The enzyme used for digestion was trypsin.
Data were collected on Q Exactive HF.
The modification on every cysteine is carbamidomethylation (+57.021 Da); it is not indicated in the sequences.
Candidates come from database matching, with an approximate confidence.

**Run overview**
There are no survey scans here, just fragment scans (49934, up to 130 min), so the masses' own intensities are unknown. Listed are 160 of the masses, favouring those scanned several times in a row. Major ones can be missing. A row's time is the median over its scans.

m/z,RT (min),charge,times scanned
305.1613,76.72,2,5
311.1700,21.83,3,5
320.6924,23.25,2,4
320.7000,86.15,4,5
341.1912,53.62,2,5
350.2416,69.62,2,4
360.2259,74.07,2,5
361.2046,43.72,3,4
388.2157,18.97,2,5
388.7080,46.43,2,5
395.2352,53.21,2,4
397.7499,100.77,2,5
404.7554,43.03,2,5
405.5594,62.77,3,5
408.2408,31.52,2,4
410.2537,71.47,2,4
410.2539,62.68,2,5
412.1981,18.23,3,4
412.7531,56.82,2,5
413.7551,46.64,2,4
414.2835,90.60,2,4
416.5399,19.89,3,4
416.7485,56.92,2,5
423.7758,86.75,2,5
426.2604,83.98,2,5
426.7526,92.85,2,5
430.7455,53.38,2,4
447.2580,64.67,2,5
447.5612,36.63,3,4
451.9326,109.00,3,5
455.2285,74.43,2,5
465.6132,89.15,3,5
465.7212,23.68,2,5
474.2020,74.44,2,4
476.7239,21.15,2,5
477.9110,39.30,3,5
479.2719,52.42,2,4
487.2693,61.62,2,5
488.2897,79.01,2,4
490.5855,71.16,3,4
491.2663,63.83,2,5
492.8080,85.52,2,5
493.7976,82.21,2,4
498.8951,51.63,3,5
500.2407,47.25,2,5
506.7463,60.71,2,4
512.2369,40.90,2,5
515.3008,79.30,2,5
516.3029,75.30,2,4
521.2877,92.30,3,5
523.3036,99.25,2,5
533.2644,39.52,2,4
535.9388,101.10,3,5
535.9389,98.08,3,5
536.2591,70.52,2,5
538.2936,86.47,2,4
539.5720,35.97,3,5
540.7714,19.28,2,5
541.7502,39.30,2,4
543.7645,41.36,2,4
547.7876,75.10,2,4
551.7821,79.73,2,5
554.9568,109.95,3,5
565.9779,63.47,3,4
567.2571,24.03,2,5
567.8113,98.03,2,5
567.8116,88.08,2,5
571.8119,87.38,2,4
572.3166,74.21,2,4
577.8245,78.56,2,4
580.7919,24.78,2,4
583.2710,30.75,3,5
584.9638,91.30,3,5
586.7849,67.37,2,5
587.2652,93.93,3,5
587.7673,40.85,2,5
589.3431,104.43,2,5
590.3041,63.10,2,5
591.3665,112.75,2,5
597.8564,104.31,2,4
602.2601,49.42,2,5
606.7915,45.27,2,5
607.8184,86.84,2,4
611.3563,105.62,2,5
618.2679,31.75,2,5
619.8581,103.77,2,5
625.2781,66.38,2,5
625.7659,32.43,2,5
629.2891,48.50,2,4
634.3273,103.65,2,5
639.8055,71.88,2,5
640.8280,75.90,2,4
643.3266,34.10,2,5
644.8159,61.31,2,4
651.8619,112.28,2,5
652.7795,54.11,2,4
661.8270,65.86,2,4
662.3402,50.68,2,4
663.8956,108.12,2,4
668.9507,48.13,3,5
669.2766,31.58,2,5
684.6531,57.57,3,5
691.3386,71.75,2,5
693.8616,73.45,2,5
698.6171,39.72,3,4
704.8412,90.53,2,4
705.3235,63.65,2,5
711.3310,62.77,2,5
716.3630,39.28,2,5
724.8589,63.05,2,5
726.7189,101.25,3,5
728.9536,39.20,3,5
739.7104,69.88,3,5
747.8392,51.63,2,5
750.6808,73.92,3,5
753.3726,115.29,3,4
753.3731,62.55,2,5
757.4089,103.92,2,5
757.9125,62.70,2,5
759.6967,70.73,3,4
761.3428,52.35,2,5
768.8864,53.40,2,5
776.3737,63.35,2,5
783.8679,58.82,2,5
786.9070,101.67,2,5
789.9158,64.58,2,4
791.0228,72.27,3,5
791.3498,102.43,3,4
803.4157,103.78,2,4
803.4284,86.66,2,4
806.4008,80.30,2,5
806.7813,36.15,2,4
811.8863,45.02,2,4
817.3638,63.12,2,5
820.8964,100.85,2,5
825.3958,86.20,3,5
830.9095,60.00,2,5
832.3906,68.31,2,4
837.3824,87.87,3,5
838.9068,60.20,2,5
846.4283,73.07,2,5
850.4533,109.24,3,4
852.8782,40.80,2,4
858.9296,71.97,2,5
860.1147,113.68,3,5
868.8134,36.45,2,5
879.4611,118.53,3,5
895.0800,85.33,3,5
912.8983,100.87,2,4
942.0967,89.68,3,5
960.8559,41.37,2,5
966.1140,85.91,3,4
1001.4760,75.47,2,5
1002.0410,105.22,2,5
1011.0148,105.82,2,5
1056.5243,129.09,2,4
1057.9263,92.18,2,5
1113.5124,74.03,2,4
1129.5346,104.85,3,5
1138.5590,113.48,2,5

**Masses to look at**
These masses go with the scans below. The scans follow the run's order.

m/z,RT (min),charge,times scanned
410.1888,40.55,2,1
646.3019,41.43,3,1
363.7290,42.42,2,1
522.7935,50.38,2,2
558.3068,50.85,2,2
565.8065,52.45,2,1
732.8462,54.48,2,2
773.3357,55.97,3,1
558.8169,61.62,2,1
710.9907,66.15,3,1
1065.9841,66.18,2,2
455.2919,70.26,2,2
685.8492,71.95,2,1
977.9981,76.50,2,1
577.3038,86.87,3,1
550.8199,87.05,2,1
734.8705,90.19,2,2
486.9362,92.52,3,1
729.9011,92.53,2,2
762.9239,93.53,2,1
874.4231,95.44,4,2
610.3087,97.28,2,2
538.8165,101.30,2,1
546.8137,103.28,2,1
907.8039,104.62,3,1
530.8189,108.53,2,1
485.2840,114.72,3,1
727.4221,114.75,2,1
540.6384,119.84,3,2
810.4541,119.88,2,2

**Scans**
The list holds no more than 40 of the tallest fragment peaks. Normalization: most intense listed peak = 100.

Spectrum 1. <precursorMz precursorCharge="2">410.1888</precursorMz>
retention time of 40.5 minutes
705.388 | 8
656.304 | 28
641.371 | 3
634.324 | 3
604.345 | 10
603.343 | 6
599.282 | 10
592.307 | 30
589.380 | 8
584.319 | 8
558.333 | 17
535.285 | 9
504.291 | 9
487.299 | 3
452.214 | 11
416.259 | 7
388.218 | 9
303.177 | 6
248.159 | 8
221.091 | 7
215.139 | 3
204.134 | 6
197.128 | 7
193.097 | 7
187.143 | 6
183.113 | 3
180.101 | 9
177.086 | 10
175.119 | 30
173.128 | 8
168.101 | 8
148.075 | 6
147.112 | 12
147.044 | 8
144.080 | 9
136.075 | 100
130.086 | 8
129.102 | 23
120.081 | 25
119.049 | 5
First choice: YGFGM(ox)TK - 0.90
Labelled peaks:
m/z 136.075: Y immonium
m/z 592.307: y6-CH4SO
m/z 656.304: y6
m/z 120.081: F immonium
m/z 129.102: y1-H2O
m/z 147.112: y1
m/z 452.214: y4
m/z 599.282: y5
m/z 535.285: y5-CH4SO
m/z 388.218: y4-CH4SO
m/z 130.086: y1-NH3
m/z 248.159: y2
m/z 221.091: b2
m/z 193.097: a2

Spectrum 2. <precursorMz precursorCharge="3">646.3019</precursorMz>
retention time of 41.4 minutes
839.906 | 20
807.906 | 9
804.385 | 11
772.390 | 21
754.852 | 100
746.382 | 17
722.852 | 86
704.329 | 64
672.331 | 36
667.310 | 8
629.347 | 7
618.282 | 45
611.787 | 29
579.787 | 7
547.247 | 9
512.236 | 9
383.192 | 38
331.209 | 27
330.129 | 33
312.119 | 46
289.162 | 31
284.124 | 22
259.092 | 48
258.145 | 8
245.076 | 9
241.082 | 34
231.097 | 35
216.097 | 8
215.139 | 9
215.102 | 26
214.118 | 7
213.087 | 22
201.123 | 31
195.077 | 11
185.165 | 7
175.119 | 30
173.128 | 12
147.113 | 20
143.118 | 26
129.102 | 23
First choice: EEAVTGQSEM(ox)LKAEENR - 0.99
Labelled peaks:
m/z 754.852: y13 2+
m/z 722.852: y13-CH4SO 2+
m/z 704.329: y12 2+
m/z 259.092: b2
m/z 312.119: b3-H2O
m/z 618.282: y5
m/z 672.331: y12-CH4SO 2+
m/z 231.097: a2
m/z 241.082: b2-H2O
m/z 330.129: b3
m/z 289.162: y2
m/z 201.123: internal VT
m/z 175.119: y1
m/z 611.787: y10 2+
m/z 772.390: y14-CH4SO 2+
m/z 839.906: y15 2+
m/z 746.382: y6
m/z 173.128: internal VT-CO
m/z 804.385: y14 2+
m/z 807.906: y15-CH4SO 2+
m/z 512.236: b5-H2O
m/z 547.247: y4
m/z 258.145: internal VTG
m/z 216.097: internal QS
m/z 667.310: y11-NH3 2+
m/z 579.787: y10-CH4SO 2+

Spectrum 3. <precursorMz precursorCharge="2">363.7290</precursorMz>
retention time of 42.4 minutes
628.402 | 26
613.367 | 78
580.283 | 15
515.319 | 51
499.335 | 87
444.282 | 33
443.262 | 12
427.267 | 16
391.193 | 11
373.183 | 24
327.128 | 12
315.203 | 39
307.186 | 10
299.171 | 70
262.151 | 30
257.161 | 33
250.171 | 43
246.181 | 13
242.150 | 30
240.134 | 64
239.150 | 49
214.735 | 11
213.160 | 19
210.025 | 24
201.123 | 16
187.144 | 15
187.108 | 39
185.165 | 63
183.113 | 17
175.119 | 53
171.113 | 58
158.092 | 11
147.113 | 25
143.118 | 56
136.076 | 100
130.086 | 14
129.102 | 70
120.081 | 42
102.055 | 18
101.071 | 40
First choice: GILQAPK - 0.55
Labelled peaks:
m/z 129.102: y1-H2O
m/z 171.113: b2
m/z 143.118: a2
m/z 101.071: Q immonium
m/z 315.203: y3
m/z 147.113: y1
m/z 130.086: y1-NH3
m/z 443.262: y4

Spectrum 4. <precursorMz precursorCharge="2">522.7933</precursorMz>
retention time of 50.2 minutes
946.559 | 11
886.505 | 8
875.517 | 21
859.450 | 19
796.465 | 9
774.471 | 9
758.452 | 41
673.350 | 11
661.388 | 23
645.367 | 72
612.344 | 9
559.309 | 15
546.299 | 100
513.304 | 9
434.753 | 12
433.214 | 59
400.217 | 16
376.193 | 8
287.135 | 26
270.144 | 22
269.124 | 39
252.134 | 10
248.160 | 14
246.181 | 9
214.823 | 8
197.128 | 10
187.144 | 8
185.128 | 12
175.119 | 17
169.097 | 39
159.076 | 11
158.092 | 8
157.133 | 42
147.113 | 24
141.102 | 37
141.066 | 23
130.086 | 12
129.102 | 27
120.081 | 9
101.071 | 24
First choice: GTQLVLGSNR - 0.99
Labelled peaks:
m/z 546.299: y5
m/z 645.367: y6
m/z 433.214: y4
m/z 758.452: y7
m/z 269.124: b3-H2O
m/z 287.135: b3
m/z 101.071: Q immonium
m/z 141.066: b2-H2O
m/z 175.119: y1
m/z 400.217: b4
m/z 434.753: y8-H2O 2+
m/z 159.076: b2
m/z 158.092: y1-NH3
m/z 886.505: y8
m/z 376.193: y3

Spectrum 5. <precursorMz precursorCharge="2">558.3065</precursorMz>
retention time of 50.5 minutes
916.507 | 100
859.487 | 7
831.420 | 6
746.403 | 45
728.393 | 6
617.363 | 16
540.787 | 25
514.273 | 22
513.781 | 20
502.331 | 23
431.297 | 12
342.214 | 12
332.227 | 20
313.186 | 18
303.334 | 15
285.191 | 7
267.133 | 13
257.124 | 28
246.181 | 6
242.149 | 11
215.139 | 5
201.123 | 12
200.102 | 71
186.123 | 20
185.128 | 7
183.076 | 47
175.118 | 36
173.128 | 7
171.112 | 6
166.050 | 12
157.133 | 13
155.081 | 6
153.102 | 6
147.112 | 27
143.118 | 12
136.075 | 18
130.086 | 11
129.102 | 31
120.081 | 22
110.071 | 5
First choice: AQGIEDAVGKK - 0.99
Labelled peaks:
m/z 916.507: y9
m/z 200.102: b2
m/z 183.076: b2-NH3
m/z 746.403: y7
m/z 129.102: y1-H2O
m/z 257.124: b3
m/z 147.112: y1
m/z 502.331: y5
m/z 514.273: y10-NH3 2+
m/z 332.227: y3
m/z 513.781: y10-H2O 2+
m/z 186.123: internal GK
m/z 617.363: y6
m/z 143.118: internal GI-CO
m/z 431.297: y4
m/z 130.086: y1-NH3
m/z 285.191: internal VGK
m/z 859.487: y8
m/z 171.112: internal GI
m/z 728.393: y7-H2O

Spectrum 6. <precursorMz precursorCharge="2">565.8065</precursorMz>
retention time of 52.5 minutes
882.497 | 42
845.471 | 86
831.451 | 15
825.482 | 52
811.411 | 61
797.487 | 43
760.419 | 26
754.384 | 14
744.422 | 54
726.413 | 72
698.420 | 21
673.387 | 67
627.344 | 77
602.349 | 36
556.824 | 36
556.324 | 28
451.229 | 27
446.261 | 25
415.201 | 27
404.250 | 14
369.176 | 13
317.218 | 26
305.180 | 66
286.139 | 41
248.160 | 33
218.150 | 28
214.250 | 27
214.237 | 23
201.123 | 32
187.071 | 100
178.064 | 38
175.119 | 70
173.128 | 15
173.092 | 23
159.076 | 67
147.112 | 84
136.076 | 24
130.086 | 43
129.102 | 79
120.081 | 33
First choice: DAVTAAGVEVAK - 0.99
Labelled peaks:
m/z 187.071: b2
m/z 845.471: y9
m/z 147.112: y1
m/z 129.102: y1-H2O
m/z 726.413: y8-H2O
m/z 159.076: a2
m/z 673.387: y7
m/z 744.422: y8
m/z 130.086: y1-NH3
m/z 286.139: b3
m/z 602.349: y6
m/z 201.123: y2-NH3
m/z 218.150: y2
m/z 317.218: y3
m/z 446.261: y4
m/z 173.092: internal TA
m/z 369.176: b4-H2O

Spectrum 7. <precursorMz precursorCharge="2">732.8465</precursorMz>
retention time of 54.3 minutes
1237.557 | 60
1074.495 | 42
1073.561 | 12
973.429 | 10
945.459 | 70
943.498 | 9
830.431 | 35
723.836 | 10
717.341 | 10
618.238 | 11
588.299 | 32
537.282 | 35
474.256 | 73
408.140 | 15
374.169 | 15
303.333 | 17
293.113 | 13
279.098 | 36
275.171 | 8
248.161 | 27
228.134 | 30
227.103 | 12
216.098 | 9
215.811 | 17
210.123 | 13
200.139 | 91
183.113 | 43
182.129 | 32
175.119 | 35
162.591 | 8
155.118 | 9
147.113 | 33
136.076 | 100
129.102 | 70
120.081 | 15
First choice: QVYEDLENPETK - 0.99
Labelled peaks:
m/z 136.076: Y immonium
m/z 200.139: a2
m/z 474.256: y4
m/z 945.459: y8
m/z 129.102: y1-H2O
m/z 1237.557: y10
m/z 1074.495: y9
m/z 830.431: y7
m/z 147.113: y1
m/z 588.299: y5
m/z 228.134: b2
m/z 248.161: y2
m/z 408.140: internal YED
m/z 374.169: b3-NH3
m/z 210.123: b2-H2O
m/z 293.113: internal YE
m/z 227.103: internal PE
m/z 618.238: b5-NH3
m/z 717.341: y6
m/z 723.836: prec-H2O 2+
m/z 973.429: b8-H2O

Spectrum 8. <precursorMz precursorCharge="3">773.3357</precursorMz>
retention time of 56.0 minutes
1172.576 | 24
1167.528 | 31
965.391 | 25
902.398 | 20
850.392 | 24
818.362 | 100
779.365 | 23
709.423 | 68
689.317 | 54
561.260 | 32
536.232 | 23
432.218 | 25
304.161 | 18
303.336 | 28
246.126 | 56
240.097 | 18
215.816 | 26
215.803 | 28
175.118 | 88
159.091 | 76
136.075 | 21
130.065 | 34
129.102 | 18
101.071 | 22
First choice: LGEVHDGAATTDWM(ox)EQEQER - 0.99
Labelled peaks:
m/z 818.362: y6
m/z 175.118: y1
m/z 159.091: W immonium
m/z 689.317: y5
m/z 561.260: y4
m/z 1167.528: b12
m/z 965.391: y7
m/z 432.218: y3
m/z 779.365: b8
m/z 101.071: Q immonium
m/z 304.161: y2

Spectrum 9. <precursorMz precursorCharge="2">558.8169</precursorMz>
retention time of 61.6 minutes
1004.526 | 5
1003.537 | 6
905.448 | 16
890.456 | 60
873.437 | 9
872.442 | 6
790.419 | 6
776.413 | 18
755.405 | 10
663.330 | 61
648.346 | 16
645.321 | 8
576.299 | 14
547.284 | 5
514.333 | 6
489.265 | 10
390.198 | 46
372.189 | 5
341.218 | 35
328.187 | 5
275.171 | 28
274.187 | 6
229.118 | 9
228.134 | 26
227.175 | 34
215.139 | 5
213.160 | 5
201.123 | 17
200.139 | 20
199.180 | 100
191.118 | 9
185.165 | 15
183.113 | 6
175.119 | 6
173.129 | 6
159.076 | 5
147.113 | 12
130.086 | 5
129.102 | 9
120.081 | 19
First choice: IINISSVN(deam)GAK - 0.99
Labelled peaks:
m/z 199.180: a2
m/z 663.330: y7
m/z 890.456: y9
m/z 390.198: y4
m/z 341.218: b3
m/z 227.175: b2
m/z 275.171: y3
m/z 228.134: internal IN
m/z 200.139: y2-H2O
m/z 776.413: y8
m/z 201.123: y2-NH3
m/z 576.299: y6
m/z 147.113: y1
m/z 489.265: y5
m/z 129.102: y1-H2O
m/z 873.437: y9-NH3
m/z 645.321: y7-H2O
m/z 1003.537: y10
m/z 872.442: y9-H2O
m/z 372.189: y4-H2O
m/z 130.086: y1-NH3

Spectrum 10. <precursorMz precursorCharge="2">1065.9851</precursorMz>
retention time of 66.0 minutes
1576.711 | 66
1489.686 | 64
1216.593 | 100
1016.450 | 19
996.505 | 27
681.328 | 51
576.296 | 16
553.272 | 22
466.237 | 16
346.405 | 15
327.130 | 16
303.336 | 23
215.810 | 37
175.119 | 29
First choice: VPDNESGTDGYTTLGASAGYR - 0.90
Labelled peaks:
m/z 1216.593: y12
m/z 1576.711: y16
m/z 1489.686: y15
m/z 681.328: y7
m/z 175.119: y1
m/z 996.505: y10
m/z 553.272: y5
m/z 1016.450: y20 2+
m/z 466.237: y4
m/z 327.130: internal PDN

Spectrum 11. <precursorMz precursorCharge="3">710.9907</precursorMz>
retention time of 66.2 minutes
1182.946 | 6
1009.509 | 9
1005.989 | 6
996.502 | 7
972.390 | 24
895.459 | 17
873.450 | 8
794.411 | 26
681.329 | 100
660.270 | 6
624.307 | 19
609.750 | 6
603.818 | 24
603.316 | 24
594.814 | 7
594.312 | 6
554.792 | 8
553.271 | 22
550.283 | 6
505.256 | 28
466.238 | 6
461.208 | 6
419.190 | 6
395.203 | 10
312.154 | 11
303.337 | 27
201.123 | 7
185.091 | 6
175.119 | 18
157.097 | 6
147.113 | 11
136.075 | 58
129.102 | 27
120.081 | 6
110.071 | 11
The same neutral mass as scan 10, in a different charge state and at about the same time. Recurring here: scan 10's y1, y4, y5, y7 and y10.
First choice: VPDNESGTDGYTTLGASAGYR - 0.99
Labelled peaks:
m/z 681.329: y7
m/z 136.075: Y immonium
m/z 794.411: y8
m/z 972.390: b10
m/z 553.271: y5
m/z 624.307: y6
m/z 175.119: y1
m/z 895.459: y9
m/z 312.154: b3
m/z 395.203: y3
m/z 996.502: y10
m/z 466.238: y4

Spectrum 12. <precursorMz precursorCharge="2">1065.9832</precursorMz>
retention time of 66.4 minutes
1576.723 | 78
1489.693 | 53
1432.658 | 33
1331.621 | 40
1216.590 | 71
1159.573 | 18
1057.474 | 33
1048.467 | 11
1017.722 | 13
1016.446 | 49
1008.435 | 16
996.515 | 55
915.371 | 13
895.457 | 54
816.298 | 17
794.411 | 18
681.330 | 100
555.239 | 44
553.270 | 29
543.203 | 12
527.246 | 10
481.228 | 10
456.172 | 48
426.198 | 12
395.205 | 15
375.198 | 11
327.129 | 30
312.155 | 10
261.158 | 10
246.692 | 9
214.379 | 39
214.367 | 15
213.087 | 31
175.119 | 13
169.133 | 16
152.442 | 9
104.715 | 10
The same neutral mass as scan 11, in a different charge state and at about the same time. Shared peaks include scan 11's b3, y1, y3, y5, y7, y8, y9 and y10.
First choice: VPDNESGTDGYTTLGASAGYR - 0.99
Labelled peaks:
m/z 681.330: y7
m/z 1576.723: y16
m/z 1216.590: y12
m/z 996.515: y10
m/z 895.457: y9
m/z 1489.693: y15
m/z 1016.446: y20 2+
m/z 456.172: internal PDNE
m/z 555.239: b5
m/z 1331.621: y13
m/z 1432.658: y14
m/z 1057.474: prec-NH3 2+
m/z 213.087: internal PD
m/z 327.129: internal PDN
m/z 553.270: y5
m/z 1159.573: y11
m/z 794.411: y8
m/z 169.133: a2
m/z 395.205: y3
m/z 915.371: b9
m/z 175.119: y1
m/z 426.198: b4
m/z 543.203: internal PDNES
m/z 527.246: a5
m/z 312.155: b3

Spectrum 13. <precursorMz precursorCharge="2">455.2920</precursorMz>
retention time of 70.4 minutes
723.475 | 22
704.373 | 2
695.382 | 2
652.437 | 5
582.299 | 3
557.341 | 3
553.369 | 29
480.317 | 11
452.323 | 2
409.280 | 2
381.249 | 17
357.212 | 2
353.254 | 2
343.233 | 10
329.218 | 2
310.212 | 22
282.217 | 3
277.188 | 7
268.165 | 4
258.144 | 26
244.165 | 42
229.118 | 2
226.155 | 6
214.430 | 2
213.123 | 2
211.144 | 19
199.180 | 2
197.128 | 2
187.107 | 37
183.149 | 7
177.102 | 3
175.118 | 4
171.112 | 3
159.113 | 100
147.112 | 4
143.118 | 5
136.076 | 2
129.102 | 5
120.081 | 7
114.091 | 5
First choice: SVAVPIVPK - 0.99
Labelled peaks:
m/z 159.113: a2
m/z 244.165: y2
m/z 187.107: b2
m/z 553.369: y5
m/z 258.144: b3
m/z 310.212: internal VPI
m/z 723.475: y7
m/z 211.144: internal PI
m/z 381.249: internal AVPI
m/z 343.233: y3
m/z 277.188: y5 2+
m/z 183.149: internal PI-CO
m/z 226.155: y2-H2O
m/z 652.437: y6
m/z 143.118: internal VA-CO
m/z 129.102: y1-H2O
m/z 268.165: internal AVP
m/z 147.112: y1
m/z 171.112: internal VA
m/z 329.218: a4
m/z 409.280: internal VPIV
m/z 197.128: internal VP
m/z 357.212: b4

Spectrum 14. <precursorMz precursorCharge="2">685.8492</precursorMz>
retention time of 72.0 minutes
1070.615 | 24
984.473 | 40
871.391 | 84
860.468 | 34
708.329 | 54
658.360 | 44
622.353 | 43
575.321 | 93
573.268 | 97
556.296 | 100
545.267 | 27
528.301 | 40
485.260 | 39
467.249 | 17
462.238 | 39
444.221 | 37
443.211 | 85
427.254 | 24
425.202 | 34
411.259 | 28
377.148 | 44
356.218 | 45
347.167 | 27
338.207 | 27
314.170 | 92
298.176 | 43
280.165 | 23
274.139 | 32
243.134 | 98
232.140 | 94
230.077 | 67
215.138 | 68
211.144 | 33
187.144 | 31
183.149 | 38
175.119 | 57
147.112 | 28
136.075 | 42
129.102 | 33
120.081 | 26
First choice: ITTALYYTPN(deam)GR - 0.99
Labelled peaks:
m/z 232.140: y2
m/z 871.391: y7
m/z 215.138: b2
m/z 175.119: y1
m/z 708.329: y6
m/z 298.176: b3-H2O
m/z 136.075: Y immonium
m/z 984.473: y8
m/z 444.221: y4
m/z 274.139: internal TTA
m/z 187.144: a2
m/z 347.167: y3
m/z 545.267: y5

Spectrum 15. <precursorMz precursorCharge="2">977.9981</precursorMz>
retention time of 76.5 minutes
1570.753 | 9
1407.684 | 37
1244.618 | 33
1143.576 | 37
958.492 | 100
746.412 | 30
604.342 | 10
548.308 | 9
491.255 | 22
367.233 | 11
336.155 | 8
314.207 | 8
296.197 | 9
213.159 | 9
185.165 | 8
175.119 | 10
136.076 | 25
First choice: LVTAYYTGQPDAAISTQR - 0.99
Labelled peaks:
m/z 958.492: y9
m/z 1407.684: y13
m/z 1143.576: y11
m/z 1244.618: y12
m/z 746.412: y7
m/z 136.076: Y immonium
m/z 491.255: y4
m/z 367.233: b4-H2O
m/z 175.119: y1
m/z 604.342: y5
m/z 1570.753: y14
m/z 213.159: b2
m/z 548.308: b5
m/z 296.197: b3-H2O
m/z 185.165: a2
m/z 336.155: internal TAY
m/z 314.207: b3

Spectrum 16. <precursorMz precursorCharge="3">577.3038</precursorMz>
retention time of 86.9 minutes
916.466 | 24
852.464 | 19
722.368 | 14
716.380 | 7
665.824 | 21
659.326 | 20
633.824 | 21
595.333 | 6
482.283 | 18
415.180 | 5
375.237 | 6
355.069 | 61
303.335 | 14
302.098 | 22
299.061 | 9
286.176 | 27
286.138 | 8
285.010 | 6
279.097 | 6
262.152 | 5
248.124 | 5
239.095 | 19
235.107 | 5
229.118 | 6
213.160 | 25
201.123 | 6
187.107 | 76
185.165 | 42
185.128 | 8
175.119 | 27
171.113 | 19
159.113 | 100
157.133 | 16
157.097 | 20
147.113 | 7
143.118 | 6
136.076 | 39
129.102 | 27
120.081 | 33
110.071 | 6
First choice: SVVLADDLGTVHM(ox)LSR at M+1 - 0.95
Labelled peaks:
m/z 159.113: a2
m/z 187.107: b2
m/z 185.165: internal VL-CO
m/z 175.119: y1
m/z 286.176: b3
m/z 213.160: internal VL
m/z 916.466: y8
m/z 302.098: internal ADD
m/z 633.824: y12-CH4SO 2+
m/z 665.824: y12 2+
m/z 659.326: y5
m/z 171.113: internal LG
m/z 852.464: y8-CH4SO
m/z 157.133: internal LA-CO
m/z 722.368: y13 2+
m/z 185.128: internal LA
m/z 286.138: internal DLG
m/z 201.123: internal TV
m/z 143.118: internal LG-CO
m/z 375.237: y3
m/z 229.118: internal DL
m/z 110.071: H immonium
m/z 595.333: y5-CH4SO
m/z 415.180: internal LADD
m/z 262.152: y2

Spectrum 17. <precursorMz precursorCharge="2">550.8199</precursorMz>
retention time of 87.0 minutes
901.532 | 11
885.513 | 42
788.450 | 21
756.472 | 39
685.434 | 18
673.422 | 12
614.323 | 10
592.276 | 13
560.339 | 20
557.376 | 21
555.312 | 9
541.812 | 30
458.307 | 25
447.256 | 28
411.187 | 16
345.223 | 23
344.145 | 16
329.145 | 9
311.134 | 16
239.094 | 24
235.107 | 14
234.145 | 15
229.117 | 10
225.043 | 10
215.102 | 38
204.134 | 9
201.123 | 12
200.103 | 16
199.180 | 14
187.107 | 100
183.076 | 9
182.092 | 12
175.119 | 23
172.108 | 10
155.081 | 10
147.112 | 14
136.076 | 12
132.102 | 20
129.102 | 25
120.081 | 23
First choice: QALDLLGGVSK - 0.99
Labelled peaks:
m/z 541.812: prec-H2O 2+
m/z 447.256: y5
m/z 129.102: y1-H2O
m/z 788.450: y8
m/z 560.339: y6
m/z 200.103: b2
m/z 411.187: b4-NH3
m/z 234.145: y2
m/z 147.112: y1
m/z 673.422: y7
m/z 182.092: b2-H2O
m/z 901.532: y9
m/z 172.108: a2
m/z 183.076: b2-NH3

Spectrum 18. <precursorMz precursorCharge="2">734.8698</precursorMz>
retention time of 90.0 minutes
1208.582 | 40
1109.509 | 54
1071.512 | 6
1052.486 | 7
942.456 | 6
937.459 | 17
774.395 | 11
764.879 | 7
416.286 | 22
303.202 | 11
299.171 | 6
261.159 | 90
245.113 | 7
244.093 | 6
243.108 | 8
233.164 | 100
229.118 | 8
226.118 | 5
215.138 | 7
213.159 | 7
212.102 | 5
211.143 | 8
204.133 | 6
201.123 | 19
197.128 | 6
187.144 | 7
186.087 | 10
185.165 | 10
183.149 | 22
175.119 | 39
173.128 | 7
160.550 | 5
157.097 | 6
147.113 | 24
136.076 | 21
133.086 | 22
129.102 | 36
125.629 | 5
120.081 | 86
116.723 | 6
First choice: FLVGDYNEDIGVK - 0.99
Labelled peaks:
m/z 233.164: a2
m/z 261.159: b2
m/z 120.081: F immonium
m/z 1109.509: y10
m/z 1208.582: y11
m/z 129.102: y1-H2O
m/z 147.113: y1
m/z 416.286: y4
m/z 136.076: Y immonium
m/z 201.123: internal DI-CO
m/z 937.459: y8
m/z 303.202: y3
m/z 774.395: y7
m/z 185.165: internal LV-CO
m/z 229.118: internal DI
m/z 1052.486: y9
m/z 213.159: internal LV
m/z 244.093: internal NE
m/z 157.097: internal VG

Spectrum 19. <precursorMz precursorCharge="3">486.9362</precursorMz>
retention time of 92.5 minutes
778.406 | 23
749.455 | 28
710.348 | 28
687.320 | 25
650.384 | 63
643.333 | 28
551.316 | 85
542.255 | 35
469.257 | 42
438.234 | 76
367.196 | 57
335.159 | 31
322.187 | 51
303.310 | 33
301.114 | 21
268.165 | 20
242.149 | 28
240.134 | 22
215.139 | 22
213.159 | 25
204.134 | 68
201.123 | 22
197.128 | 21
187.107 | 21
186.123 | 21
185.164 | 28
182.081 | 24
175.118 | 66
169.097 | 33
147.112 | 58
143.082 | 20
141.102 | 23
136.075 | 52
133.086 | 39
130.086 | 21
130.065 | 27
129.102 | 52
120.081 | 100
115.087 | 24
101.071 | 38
First choice: AAQGDVPAVVLAYGK - 0.99
Labelled peaks:
m/z 551.316: y5
m/z 438.234: y4
m/z 204.134: y2
m/z 650.384: y6
m/z 147.112: y1
m/z 367.196: y3
m/z 129.102: y1-H2O
m/z 136.075: Y immonium
m/z 101.071: Q immonium
m/z 542.255: b6
m/z 169.097: internal PA
m/z 749.455: y7
m/z 710.348: b8
m/z 185.164: internal VL-CO
m/z 213.159: internal VL
m/z 115.087: a2
m/z 141.102: internal PA-CO
m/z 301.114: internal QGD
m/z 197.128: internal VP
m/z 130.086: y1-NH3
m/z 186.123: y2-H2O
m/z 187.107: y2-NH3
m/z 268.165: internal VPA
m/z 143.082: b2

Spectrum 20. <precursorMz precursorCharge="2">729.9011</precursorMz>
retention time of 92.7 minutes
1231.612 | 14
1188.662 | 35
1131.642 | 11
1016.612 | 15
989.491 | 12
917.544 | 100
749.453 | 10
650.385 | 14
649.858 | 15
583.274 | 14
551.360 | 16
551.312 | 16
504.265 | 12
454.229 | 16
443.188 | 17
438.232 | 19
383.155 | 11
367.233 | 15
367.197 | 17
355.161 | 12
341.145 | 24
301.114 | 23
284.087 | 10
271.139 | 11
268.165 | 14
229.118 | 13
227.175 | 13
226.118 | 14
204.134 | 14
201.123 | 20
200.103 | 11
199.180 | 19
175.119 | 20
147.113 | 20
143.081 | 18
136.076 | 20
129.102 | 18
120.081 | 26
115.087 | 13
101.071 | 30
The same neutral mass as scan 19, in a different charge state and at about the same time. Shared peaks include that scan's b2, y1, y2, y3, y4, y5, y6 and y7.
First choice: AAQGDVPAVVLAYGK - 0.99
Labelled peaks:
m/z 917.544: y9
m/z 1188.662: y12
m/z 101.071: Q immonium
m/z 301.114: internal QGD
m/z 147.113: y1
m/z 136.076: Y immonium
m/z 438.232: y4
m/z 143.081: b2
m/z 129.102: y1-H2O
m/z 367.197: y3
m/z 443.188: b5
m/z 551.312: y5
m/z 649.858: y13-H2O 2+
m/z 367.233: internal VPAV
m/z 1016.612: y10
m/z 650.385: y6
m/z 204.134: y2
m/z 268.165: internal VPA
m/z 115.087: a2
m/z 271.139: b3
m/z 200.103: internal AQ
m/z 1131.642: y11
m/z 749.453: y7

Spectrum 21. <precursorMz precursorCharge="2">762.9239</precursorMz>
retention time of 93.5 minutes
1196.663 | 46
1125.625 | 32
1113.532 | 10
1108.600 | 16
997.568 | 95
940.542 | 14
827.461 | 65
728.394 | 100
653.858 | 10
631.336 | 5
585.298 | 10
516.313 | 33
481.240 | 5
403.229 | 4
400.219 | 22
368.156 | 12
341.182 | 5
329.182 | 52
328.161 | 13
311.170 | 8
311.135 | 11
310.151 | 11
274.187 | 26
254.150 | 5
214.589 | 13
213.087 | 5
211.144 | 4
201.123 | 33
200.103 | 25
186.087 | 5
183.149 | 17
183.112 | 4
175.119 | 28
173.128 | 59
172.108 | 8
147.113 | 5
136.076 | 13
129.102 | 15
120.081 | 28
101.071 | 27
First choice: SIQAQGIVPDIEVR - 0.99
Labelled peaks:
m/z 728.394: y6
m/z 997.568: y9
m/z 827.461: y7
m/z 173.128: a2
m/z 329.182: b3
m/z 1196.663: y11
m/z 201.123: b2
m/z 516.313: y4
m/z 1125.625: y10
m/z 175.119: y1
m/z 101.071: Q immonium
m/z 274.187: y2
m/z 200.103: internal QA
m/z 400.219: b4
m/z 1108.600: y10-NH3
m/z 940.542: y8
m/z 328.161: internal QAQ
m/z 653.858: y12-H2O 2+
m/z 585.298: b6
m/z 311.170: b3-H2O
m/z 172.108: internal QA-CO
m/z 186.087: internal QG
m/z 213.087: internal PD
m/z 631.336: y5
m/z 183.112: b2-H2O
m/z 403.229: y3

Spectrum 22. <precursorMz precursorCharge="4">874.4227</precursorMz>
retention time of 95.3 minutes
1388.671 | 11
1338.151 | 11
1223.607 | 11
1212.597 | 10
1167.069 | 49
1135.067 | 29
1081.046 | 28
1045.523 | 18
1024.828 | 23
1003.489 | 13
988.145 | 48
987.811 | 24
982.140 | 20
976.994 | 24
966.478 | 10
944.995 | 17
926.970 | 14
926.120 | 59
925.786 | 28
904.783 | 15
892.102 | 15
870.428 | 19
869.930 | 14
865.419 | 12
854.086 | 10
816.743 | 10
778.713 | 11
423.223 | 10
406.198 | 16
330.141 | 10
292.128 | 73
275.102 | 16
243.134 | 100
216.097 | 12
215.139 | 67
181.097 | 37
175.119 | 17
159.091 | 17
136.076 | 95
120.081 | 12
First choice: LEYQWTNNIGDAHTIGTRPDNGM(ox)LSLGVSYR - 0.90
Labelled peaks:
m/z 243.134: b2
m/z 136.076: Y immonium
m/z 292.128: internal YQ
m/z 215.139: a2
m/z 926.120: y26 3+ M+1
m/z 1167.069: y22 2+
m/z 988.145: y27 3+ M+1
m/z 1135.067: y22-CH4SO 2+
m/z 925.786: y26 3+
m/z 1081.046: y20 2+
m/z 976.994: y18 2+
m/z 987.811: y27 3+
m/z 870.428: y16 2+ M+1
m/z 1045.523: y19 2+
m/z 175.119: y1
m/z 944.995: y18-CH4SO 2+
m/z 159.091: W immonium
m/z 406.198: b3
m/z 892.102: y25 3+
m/z 869.930: y16 2+
m/z 216.097: internal TN
m/z 1223.607: y23 2+
m/z 330.141: internal TNN
m/z 854.086: y24 3+
m/z 1212.597: y11

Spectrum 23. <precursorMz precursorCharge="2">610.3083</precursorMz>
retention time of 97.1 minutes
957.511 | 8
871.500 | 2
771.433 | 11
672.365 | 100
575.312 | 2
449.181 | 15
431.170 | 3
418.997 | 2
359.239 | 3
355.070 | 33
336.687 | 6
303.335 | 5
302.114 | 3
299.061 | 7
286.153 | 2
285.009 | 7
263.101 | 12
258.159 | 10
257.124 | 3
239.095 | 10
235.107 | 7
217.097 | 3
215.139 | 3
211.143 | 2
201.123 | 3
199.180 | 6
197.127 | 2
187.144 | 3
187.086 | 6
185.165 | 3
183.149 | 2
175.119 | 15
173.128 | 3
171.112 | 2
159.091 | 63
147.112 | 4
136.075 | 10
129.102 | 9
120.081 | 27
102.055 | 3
First choice: FDWVPSEIAR - 0.99
Labelled peaks:
m/z 672.365: y6
m/z 159.091: W immonium
m/z 120.081: F immonium
m/z 449.181: b3
m/z 175.119: y1
m/z 263.101: b2
m/z 771.433: y7
m/z 258.159: internal WV-CO
m/z 957.511: y8
m/z 235.107: a2
m/z 336.687: y6 2+
m/z 302.114: internal DW
m/z 431.170: b3-H2O
m/z 359.239: y3
m/z 102.055: E immonium
m/z 286.153: internal WV
m/z 197.127: internal VP
m/z 575.312: y5

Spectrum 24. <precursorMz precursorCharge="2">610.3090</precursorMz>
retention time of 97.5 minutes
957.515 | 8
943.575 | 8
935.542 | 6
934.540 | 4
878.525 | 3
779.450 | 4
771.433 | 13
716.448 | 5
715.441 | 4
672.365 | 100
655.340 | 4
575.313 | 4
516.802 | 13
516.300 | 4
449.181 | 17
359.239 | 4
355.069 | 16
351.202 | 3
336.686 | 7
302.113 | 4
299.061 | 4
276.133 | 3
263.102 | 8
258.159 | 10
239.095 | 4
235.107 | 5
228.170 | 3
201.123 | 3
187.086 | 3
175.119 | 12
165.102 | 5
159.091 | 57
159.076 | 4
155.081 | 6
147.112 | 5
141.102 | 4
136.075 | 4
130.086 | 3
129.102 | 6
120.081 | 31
The same precursor as scan 23 and at about the same time. Recurring here: scan 23's b3, y1, y3, y5, y6, y6 2+, y7 and y8.
First choice: FDWVPSEIAR - 0.99
Labelled peaks:
m/z 672.365: y6
m/z 159.091: W immonium
m/z 120.081: F immonium
m/z 449.181: b3
m/z 771.433: y7
m/z 175.119: y1
m/z 957.515: y8
m/z 263.102: b2
m/z 336.686: y6 2+
m/z 235.107: a2
m/z 359.239: y3
m/z 575.313: y5
m/z 655.340: y6-NH3
m/z 302.113: internal DW

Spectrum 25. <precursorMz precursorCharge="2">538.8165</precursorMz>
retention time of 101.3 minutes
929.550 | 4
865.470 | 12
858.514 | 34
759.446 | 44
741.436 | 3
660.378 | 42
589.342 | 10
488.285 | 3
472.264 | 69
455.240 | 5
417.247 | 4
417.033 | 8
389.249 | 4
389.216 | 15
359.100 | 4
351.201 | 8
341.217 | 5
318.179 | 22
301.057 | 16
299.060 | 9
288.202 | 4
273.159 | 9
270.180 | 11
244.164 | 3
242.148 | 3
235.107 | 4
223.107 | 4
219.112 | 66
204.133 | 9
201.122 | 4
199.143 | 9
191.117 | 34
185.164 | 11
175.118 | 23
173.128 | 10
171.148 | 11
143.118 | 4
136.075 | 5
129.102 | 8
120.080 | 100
First choice: FAVVAVW(ox)LR - 0.75
Labelled peaks:
m/z 120.080: F immonium
m/z 472.264: y3-H2O
m/z 219.112: b2
m/z 759.446: y6
m/z 660.378: y5
m/z 191.117: a2
m/z 858.514: y7
m/z 175.118: y1
m/z 318.179: b3
m/z 270.180: internal AVV
m/z 171.148: internal VV-CO
m/z 589.342: y4
m/z 199.143: internal VV
m/z 341.217: internal AVVA
m/z 288.202: y2
m/z 929.550: y8
m/z 389.249: a4
m/z 417.247: b4
m/z 488.285: b5

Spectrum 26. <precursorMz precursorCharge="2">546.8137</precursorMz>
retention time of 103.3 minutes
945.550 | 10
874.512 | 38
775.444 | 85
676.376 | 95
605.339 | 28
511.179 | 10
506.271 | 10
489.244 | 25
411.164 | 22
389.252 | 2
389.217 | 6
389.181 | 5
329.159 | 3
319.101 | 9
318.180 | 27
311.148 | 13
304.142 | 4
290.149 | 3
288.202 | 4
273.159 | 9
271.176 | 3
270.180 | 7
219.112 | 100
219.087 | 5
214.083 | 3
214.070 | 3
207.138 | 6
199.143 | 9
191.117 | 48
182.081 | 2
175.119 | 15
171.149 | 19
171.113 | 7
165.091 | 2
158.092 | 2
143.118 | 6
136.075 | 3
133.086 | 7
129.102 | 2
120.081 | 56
First choice: FAVVAVW(diox)LR - 0.90
Labelled peaks:
m/z 219.112: b2
m/z 676.376: y5
m/z 775.444: y6
m/z 120.081: F immonium
m/z 191.117: a2
m/z 874.512: y7
m/z 605.339: y4
m/z 318.180: b3
m/z 489.244: y3-NH3
m/z 171.149: internal VV-CO
m/z 175.119: y1
m/z 945.550: y8
m/z 506.271: y3
m/z 199.143: internal VV
m/z 171.113: internal AV
m/z 270.180: internal AVV
m/z 143.118: internal AV-CO
m/z 389.181: internal AVW(diox)
m/z 288.202: y2
m/z 271.176: y2-NH3
m/z 158.092: y1-NH3

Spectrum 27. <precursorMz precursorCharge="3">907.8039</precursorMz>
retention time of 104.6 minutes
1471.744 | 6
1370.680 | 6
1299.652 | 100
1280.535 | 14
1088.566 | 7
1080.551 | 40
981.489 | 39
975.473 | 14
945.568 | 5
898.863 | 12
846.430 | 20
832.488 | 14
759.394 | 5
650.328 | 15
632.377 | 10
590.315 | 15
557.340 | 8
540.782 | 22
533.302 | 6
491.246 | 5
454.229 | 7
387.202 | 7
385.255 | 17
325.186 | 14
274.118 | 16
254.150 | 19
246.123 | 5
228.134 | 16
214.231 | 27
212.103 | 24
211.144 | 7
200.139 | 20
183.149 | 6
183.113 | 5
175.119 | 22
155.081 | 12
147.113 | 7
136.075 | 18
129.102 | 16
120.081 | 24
First choice: no confident match

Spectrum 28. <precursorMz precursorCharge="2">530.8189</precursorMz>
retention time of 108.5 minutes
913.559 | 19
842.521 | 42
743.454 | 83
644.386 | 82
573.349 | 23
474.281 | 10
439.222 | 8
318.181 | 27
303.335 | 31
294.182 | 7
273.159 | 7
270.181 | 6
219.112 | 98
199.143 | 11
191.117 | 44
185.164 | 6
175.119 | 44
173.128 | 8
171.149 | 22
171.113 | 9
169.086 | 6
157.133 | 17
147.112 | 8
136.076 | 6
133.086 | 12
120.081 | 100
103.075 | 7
Against scan 26, the neutral mass is about 31.99 Da lighter. The peaks in common include that scan's b2, b3 and y1. Shifted by that mass: that scan's y3 to 474.281, y4 to 573.349, y5 to 644.386, y6 to 743.454, y7 to 842.521.
First choice: FAVVAVWLR - 0.99
Labelled peaks:
m/z 120.081: F immonium
m/z 219.112: b2
m/z 743.454: y6
m/z 644.386: y5
m/z 191.117: a2
m/z 175.119: y1
m/z 842.521: y7
m/z 318.181: b3
m/z 573.349: y4
m/z 171.149: internal VV-CO
m/z 913.559: y8
m/z 199.143: internal VV
m/z 474.281: y3
m/z 171.113: internal AV
m/z 270.181: internal AVV

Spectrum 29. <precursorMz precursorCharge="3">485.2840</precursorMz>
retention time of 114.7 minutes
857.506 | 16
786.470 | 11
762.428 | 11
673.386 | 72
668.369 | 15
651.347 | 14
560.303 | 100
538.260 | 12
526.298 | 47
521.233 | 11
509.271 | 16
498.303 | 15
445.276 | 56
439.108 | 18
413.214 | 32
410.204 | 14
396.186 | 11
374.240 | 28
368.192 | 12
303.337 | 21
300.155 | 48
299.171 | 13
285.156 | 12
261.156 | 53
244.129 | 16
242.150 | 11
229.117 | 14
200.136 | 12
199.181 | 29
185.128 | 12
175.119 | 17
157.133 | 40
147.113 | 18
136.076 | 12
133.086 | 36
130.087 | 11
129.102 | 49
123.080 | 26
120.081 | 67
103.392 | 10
First choice: LQGNLAALIDALNK - 0.99
Labelled peaks:
m/z 560.303: y5
m/z 673.386: y6
m/z 445.276: y4
m/z 261.156: y2
m/z 129.102: y1-H2O
m/z 300.155: internal IDA
m/z 526.298: b5
m/z 157.133: internal LA-CO
m/z 413.214: b4
m/z 374.240: y3
m/z 147.113: y1
m/z 244.129: y2-NH3
m/z 857.506: y8
m/z 509.271: b5-NH3
m/z 668.369: b7
m/z 498.303: a5
m/z 229.117: internal ID
m/z 651.347: b7-NH3
m/z 299.171: b3
m/z 285.156: internal GNL
m/z 185.128: internal LA
m/z 786.470: y7
m/z 130.087: y1-NH3
m/z 242.150: b2
m/z 396.186: b4-NH3

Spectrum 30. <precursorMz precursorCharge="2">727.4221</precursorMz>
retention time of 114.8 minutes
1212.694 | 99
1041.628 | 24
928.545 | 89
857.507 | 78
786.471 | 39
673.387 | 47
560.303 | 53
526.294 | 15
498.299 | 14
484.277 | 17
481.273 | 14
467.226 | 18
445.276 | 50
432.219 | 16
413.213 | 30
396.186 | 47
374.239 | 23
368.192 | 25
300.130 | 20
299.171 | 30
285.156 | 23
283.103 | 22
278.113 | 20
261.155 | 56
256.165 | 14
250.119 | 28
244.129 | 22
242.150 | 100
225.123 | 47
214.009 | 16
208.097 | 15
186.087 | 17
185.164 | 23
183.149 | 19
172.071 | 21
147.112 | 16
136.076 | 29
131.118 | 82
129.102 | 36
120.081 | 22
The same neutral mass as scan 29, at another charge and at about the same time. Recurring here: that scan's y1, y2, y3, y4, y5, y6, y7 and y8.
First choice: LQGNLAALIDALNK - 0.99
Labelled peaks:
m/z 242.150: b2
m/z 1212.694: y12
m/z 928.545: y9
m/z 857.507: y8
m/z 261.155: y2
m/z 560.303: y5
m/z 445.276: y4
m/z 396.186: b4-NH3
m/z 225.123: b2-NH3
m/z 673.387: y6
m/z 786.471: y7
m/z 129.102: y1-H2O
m/z 299.171: b3
m/z 413.213: b4
m/z 1041.628: y10
m/z 285.156: internal GNL
m/z 374.239: y3
m/z 244.129: y2-NH3
m/z 172.071: internal GN
m/z 300.130: internal QGN
m/z 186.087: internal QG
m/z 147.112: y1
m/z 526.294: b5
m/z 256.165: internal LAA
m/z 498.299: a5

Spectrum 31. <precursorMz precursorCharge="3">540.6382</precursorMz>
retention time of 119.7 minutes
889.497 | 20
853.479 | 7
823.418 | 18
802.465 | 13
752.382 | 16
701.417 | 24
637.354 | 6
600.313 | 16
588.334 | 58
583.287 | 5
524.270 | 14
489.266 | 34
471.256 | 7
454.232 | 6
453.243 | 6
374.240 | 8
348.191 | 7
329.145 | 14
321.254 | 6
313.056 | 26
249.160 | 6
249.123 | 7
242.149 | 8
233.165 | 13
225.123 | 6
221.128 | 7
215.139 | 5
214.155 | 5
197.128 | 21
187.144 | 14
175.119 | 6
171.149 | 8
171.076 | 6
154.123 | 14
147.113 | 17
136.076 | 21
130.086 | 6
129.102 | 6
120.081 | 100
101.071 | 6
First choice: QLQTFLSTLVDNIK - 0.99
Labelled peaks:
m/z 120.081: F immonium
m/z 588.334: y5
m/z 489.266: y4
m/z 701.417: y6
m/z 197.128: internal TL-H2O
m/z 889.497: y8
m/z 147.113: y1
m/z 600.313: b5-H2O
m/z 187.144: internal TL-CO
m/z 329.145: internal VDN
m/z 802.465: y7
m/z 374.240: y3
m/z 242.149: b2
m/z 348.191: internal FLS
m/z 471.256: b4
m/z 249.123: internal TF
m/z 221.128: internal TF-CO
m/z 453.243: b4-H2O
m/z 454.232: b4-NH3
m/z 130.086: y1-NH3
m/z 101.071: a1
m/z 129.102: y1-H2O
m/z 225.123: b2-NH3
m/z 214.155: a2
m/z 215.139: internal TL

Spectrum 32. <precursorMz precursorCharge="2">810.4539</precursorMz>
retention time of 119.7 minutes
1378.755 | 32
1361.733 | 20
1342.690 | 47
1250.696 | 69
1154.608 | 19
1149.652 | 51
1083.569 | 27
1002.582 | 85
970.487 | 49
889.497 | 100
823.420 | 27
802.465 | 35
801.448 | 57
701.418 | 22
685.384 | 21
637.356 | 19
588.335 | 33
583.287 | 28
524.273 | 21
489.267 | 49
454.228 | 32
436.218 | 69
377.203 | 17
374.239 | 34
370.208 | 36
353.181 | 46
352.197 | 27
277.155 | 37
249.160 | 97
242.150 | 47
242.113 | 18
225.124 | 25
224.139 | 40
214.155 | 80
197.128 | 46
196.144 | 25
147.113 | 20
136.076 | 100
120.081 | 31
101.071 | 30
Same neutral mass as scan 31, at another charge and at about the same time. Shared peaks include scan 31's b2, y1, y3, y4, y5, y6, y7 and y8.
First choice: QLQTFLSTLVDNIK - 0.99
Labelled peaks:
m/z 889.497: y8
m/z 1002.582: y9
m/z 214.155: a2
m/z 1250.696: y11
m/z 801.448: prec-H2O 2+
m/z 1149.652: y10
m/z 489.267: y4
m/z 242.150: b2
m/z 1342.690: b12-H2O
m/z 353.181: b3-NH3
m/z 224.139: b2-H2O
m/z 370.208: b3
m/z 802.465: y7
m/z 374.239: y3
m/z 588.335: y5
m/z 454.228: b4-NH3
m/z 1378.755: y12
m/z 120.081: F immonium
m/z 101.071: a1
m/z 352.197: b3-H2O
m/z 225.124: b2-NH3
m/z 701.418: y6
m/z 147.113: y1
m/z 1361.733: y12-NH3
Looks chimeric with: YLSTALFADLFTEK (2+, m/z 809.92): b2 277.155, y3 377.203, y4 524.273, y5 637.356, y7 823.420, y8 970.487, y9 1083.569, y10 1154.608

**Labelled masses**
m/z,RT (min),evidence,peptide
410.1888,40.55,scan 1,YGFGM(ox)TK
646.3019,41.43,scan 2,EEAVTGQSEM(ox)LKAEENR
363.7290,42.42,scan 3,GILQAPK (uncertain)
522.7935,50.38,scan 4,GTQLVLGSNR
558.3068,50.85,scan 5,AQGIEDAVGKK
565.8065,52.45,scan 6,DAVTAAGVEVAK
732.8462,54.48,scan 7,QVYEDLENPETK
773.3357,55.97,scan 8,LGEVHDGAATTDWM(ox)EQEQER
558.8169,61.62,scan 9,IINISSVN(deam)GAK
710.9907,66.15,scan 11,VPDNESGTDGYTTLGASAGYR
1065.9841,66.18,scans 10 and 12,VPDNESGTDGYTTLGASAGYR
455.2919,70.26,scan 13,SVAVPIVPK
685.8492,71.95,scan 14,ITTALYYTPN(deam)GR
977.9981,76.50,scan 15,LVTAYYTGQPDAAISTQR
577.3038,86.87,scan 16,SVVLADDLGTVHM(ox)LSR at M+1
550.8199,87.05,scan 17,QALDLLGGVSK
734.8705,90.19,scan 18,FLVGDYNEDIGVK
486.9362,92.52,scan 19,AAQGDVPAVVLAYGK
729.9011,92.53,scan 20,AAQGDVPAVVLAYGK
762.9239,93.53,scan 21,SIQAQGIVPDIEVR
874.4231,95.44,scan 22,LEYQWTNNIGDAHTIGTRPDNGM(ox)LSLGVSYR
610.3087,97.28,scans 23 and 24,FDWVPSEIAR
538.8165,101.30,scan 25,FAVVAVW(ox)LR (uncertain)
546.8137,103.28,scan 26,FAVVAVW(diox)LR
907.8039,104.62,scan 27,unlabelled
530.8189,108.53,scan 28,FAVVAVWLR
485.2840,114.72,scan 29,LQGNLAALIDALNK
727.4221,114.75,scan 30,LQGNLAALIDALNK
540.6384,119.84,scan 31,QLQTFLSTLVDNIK
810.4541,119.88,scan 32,QLQTFLSTLVDNIK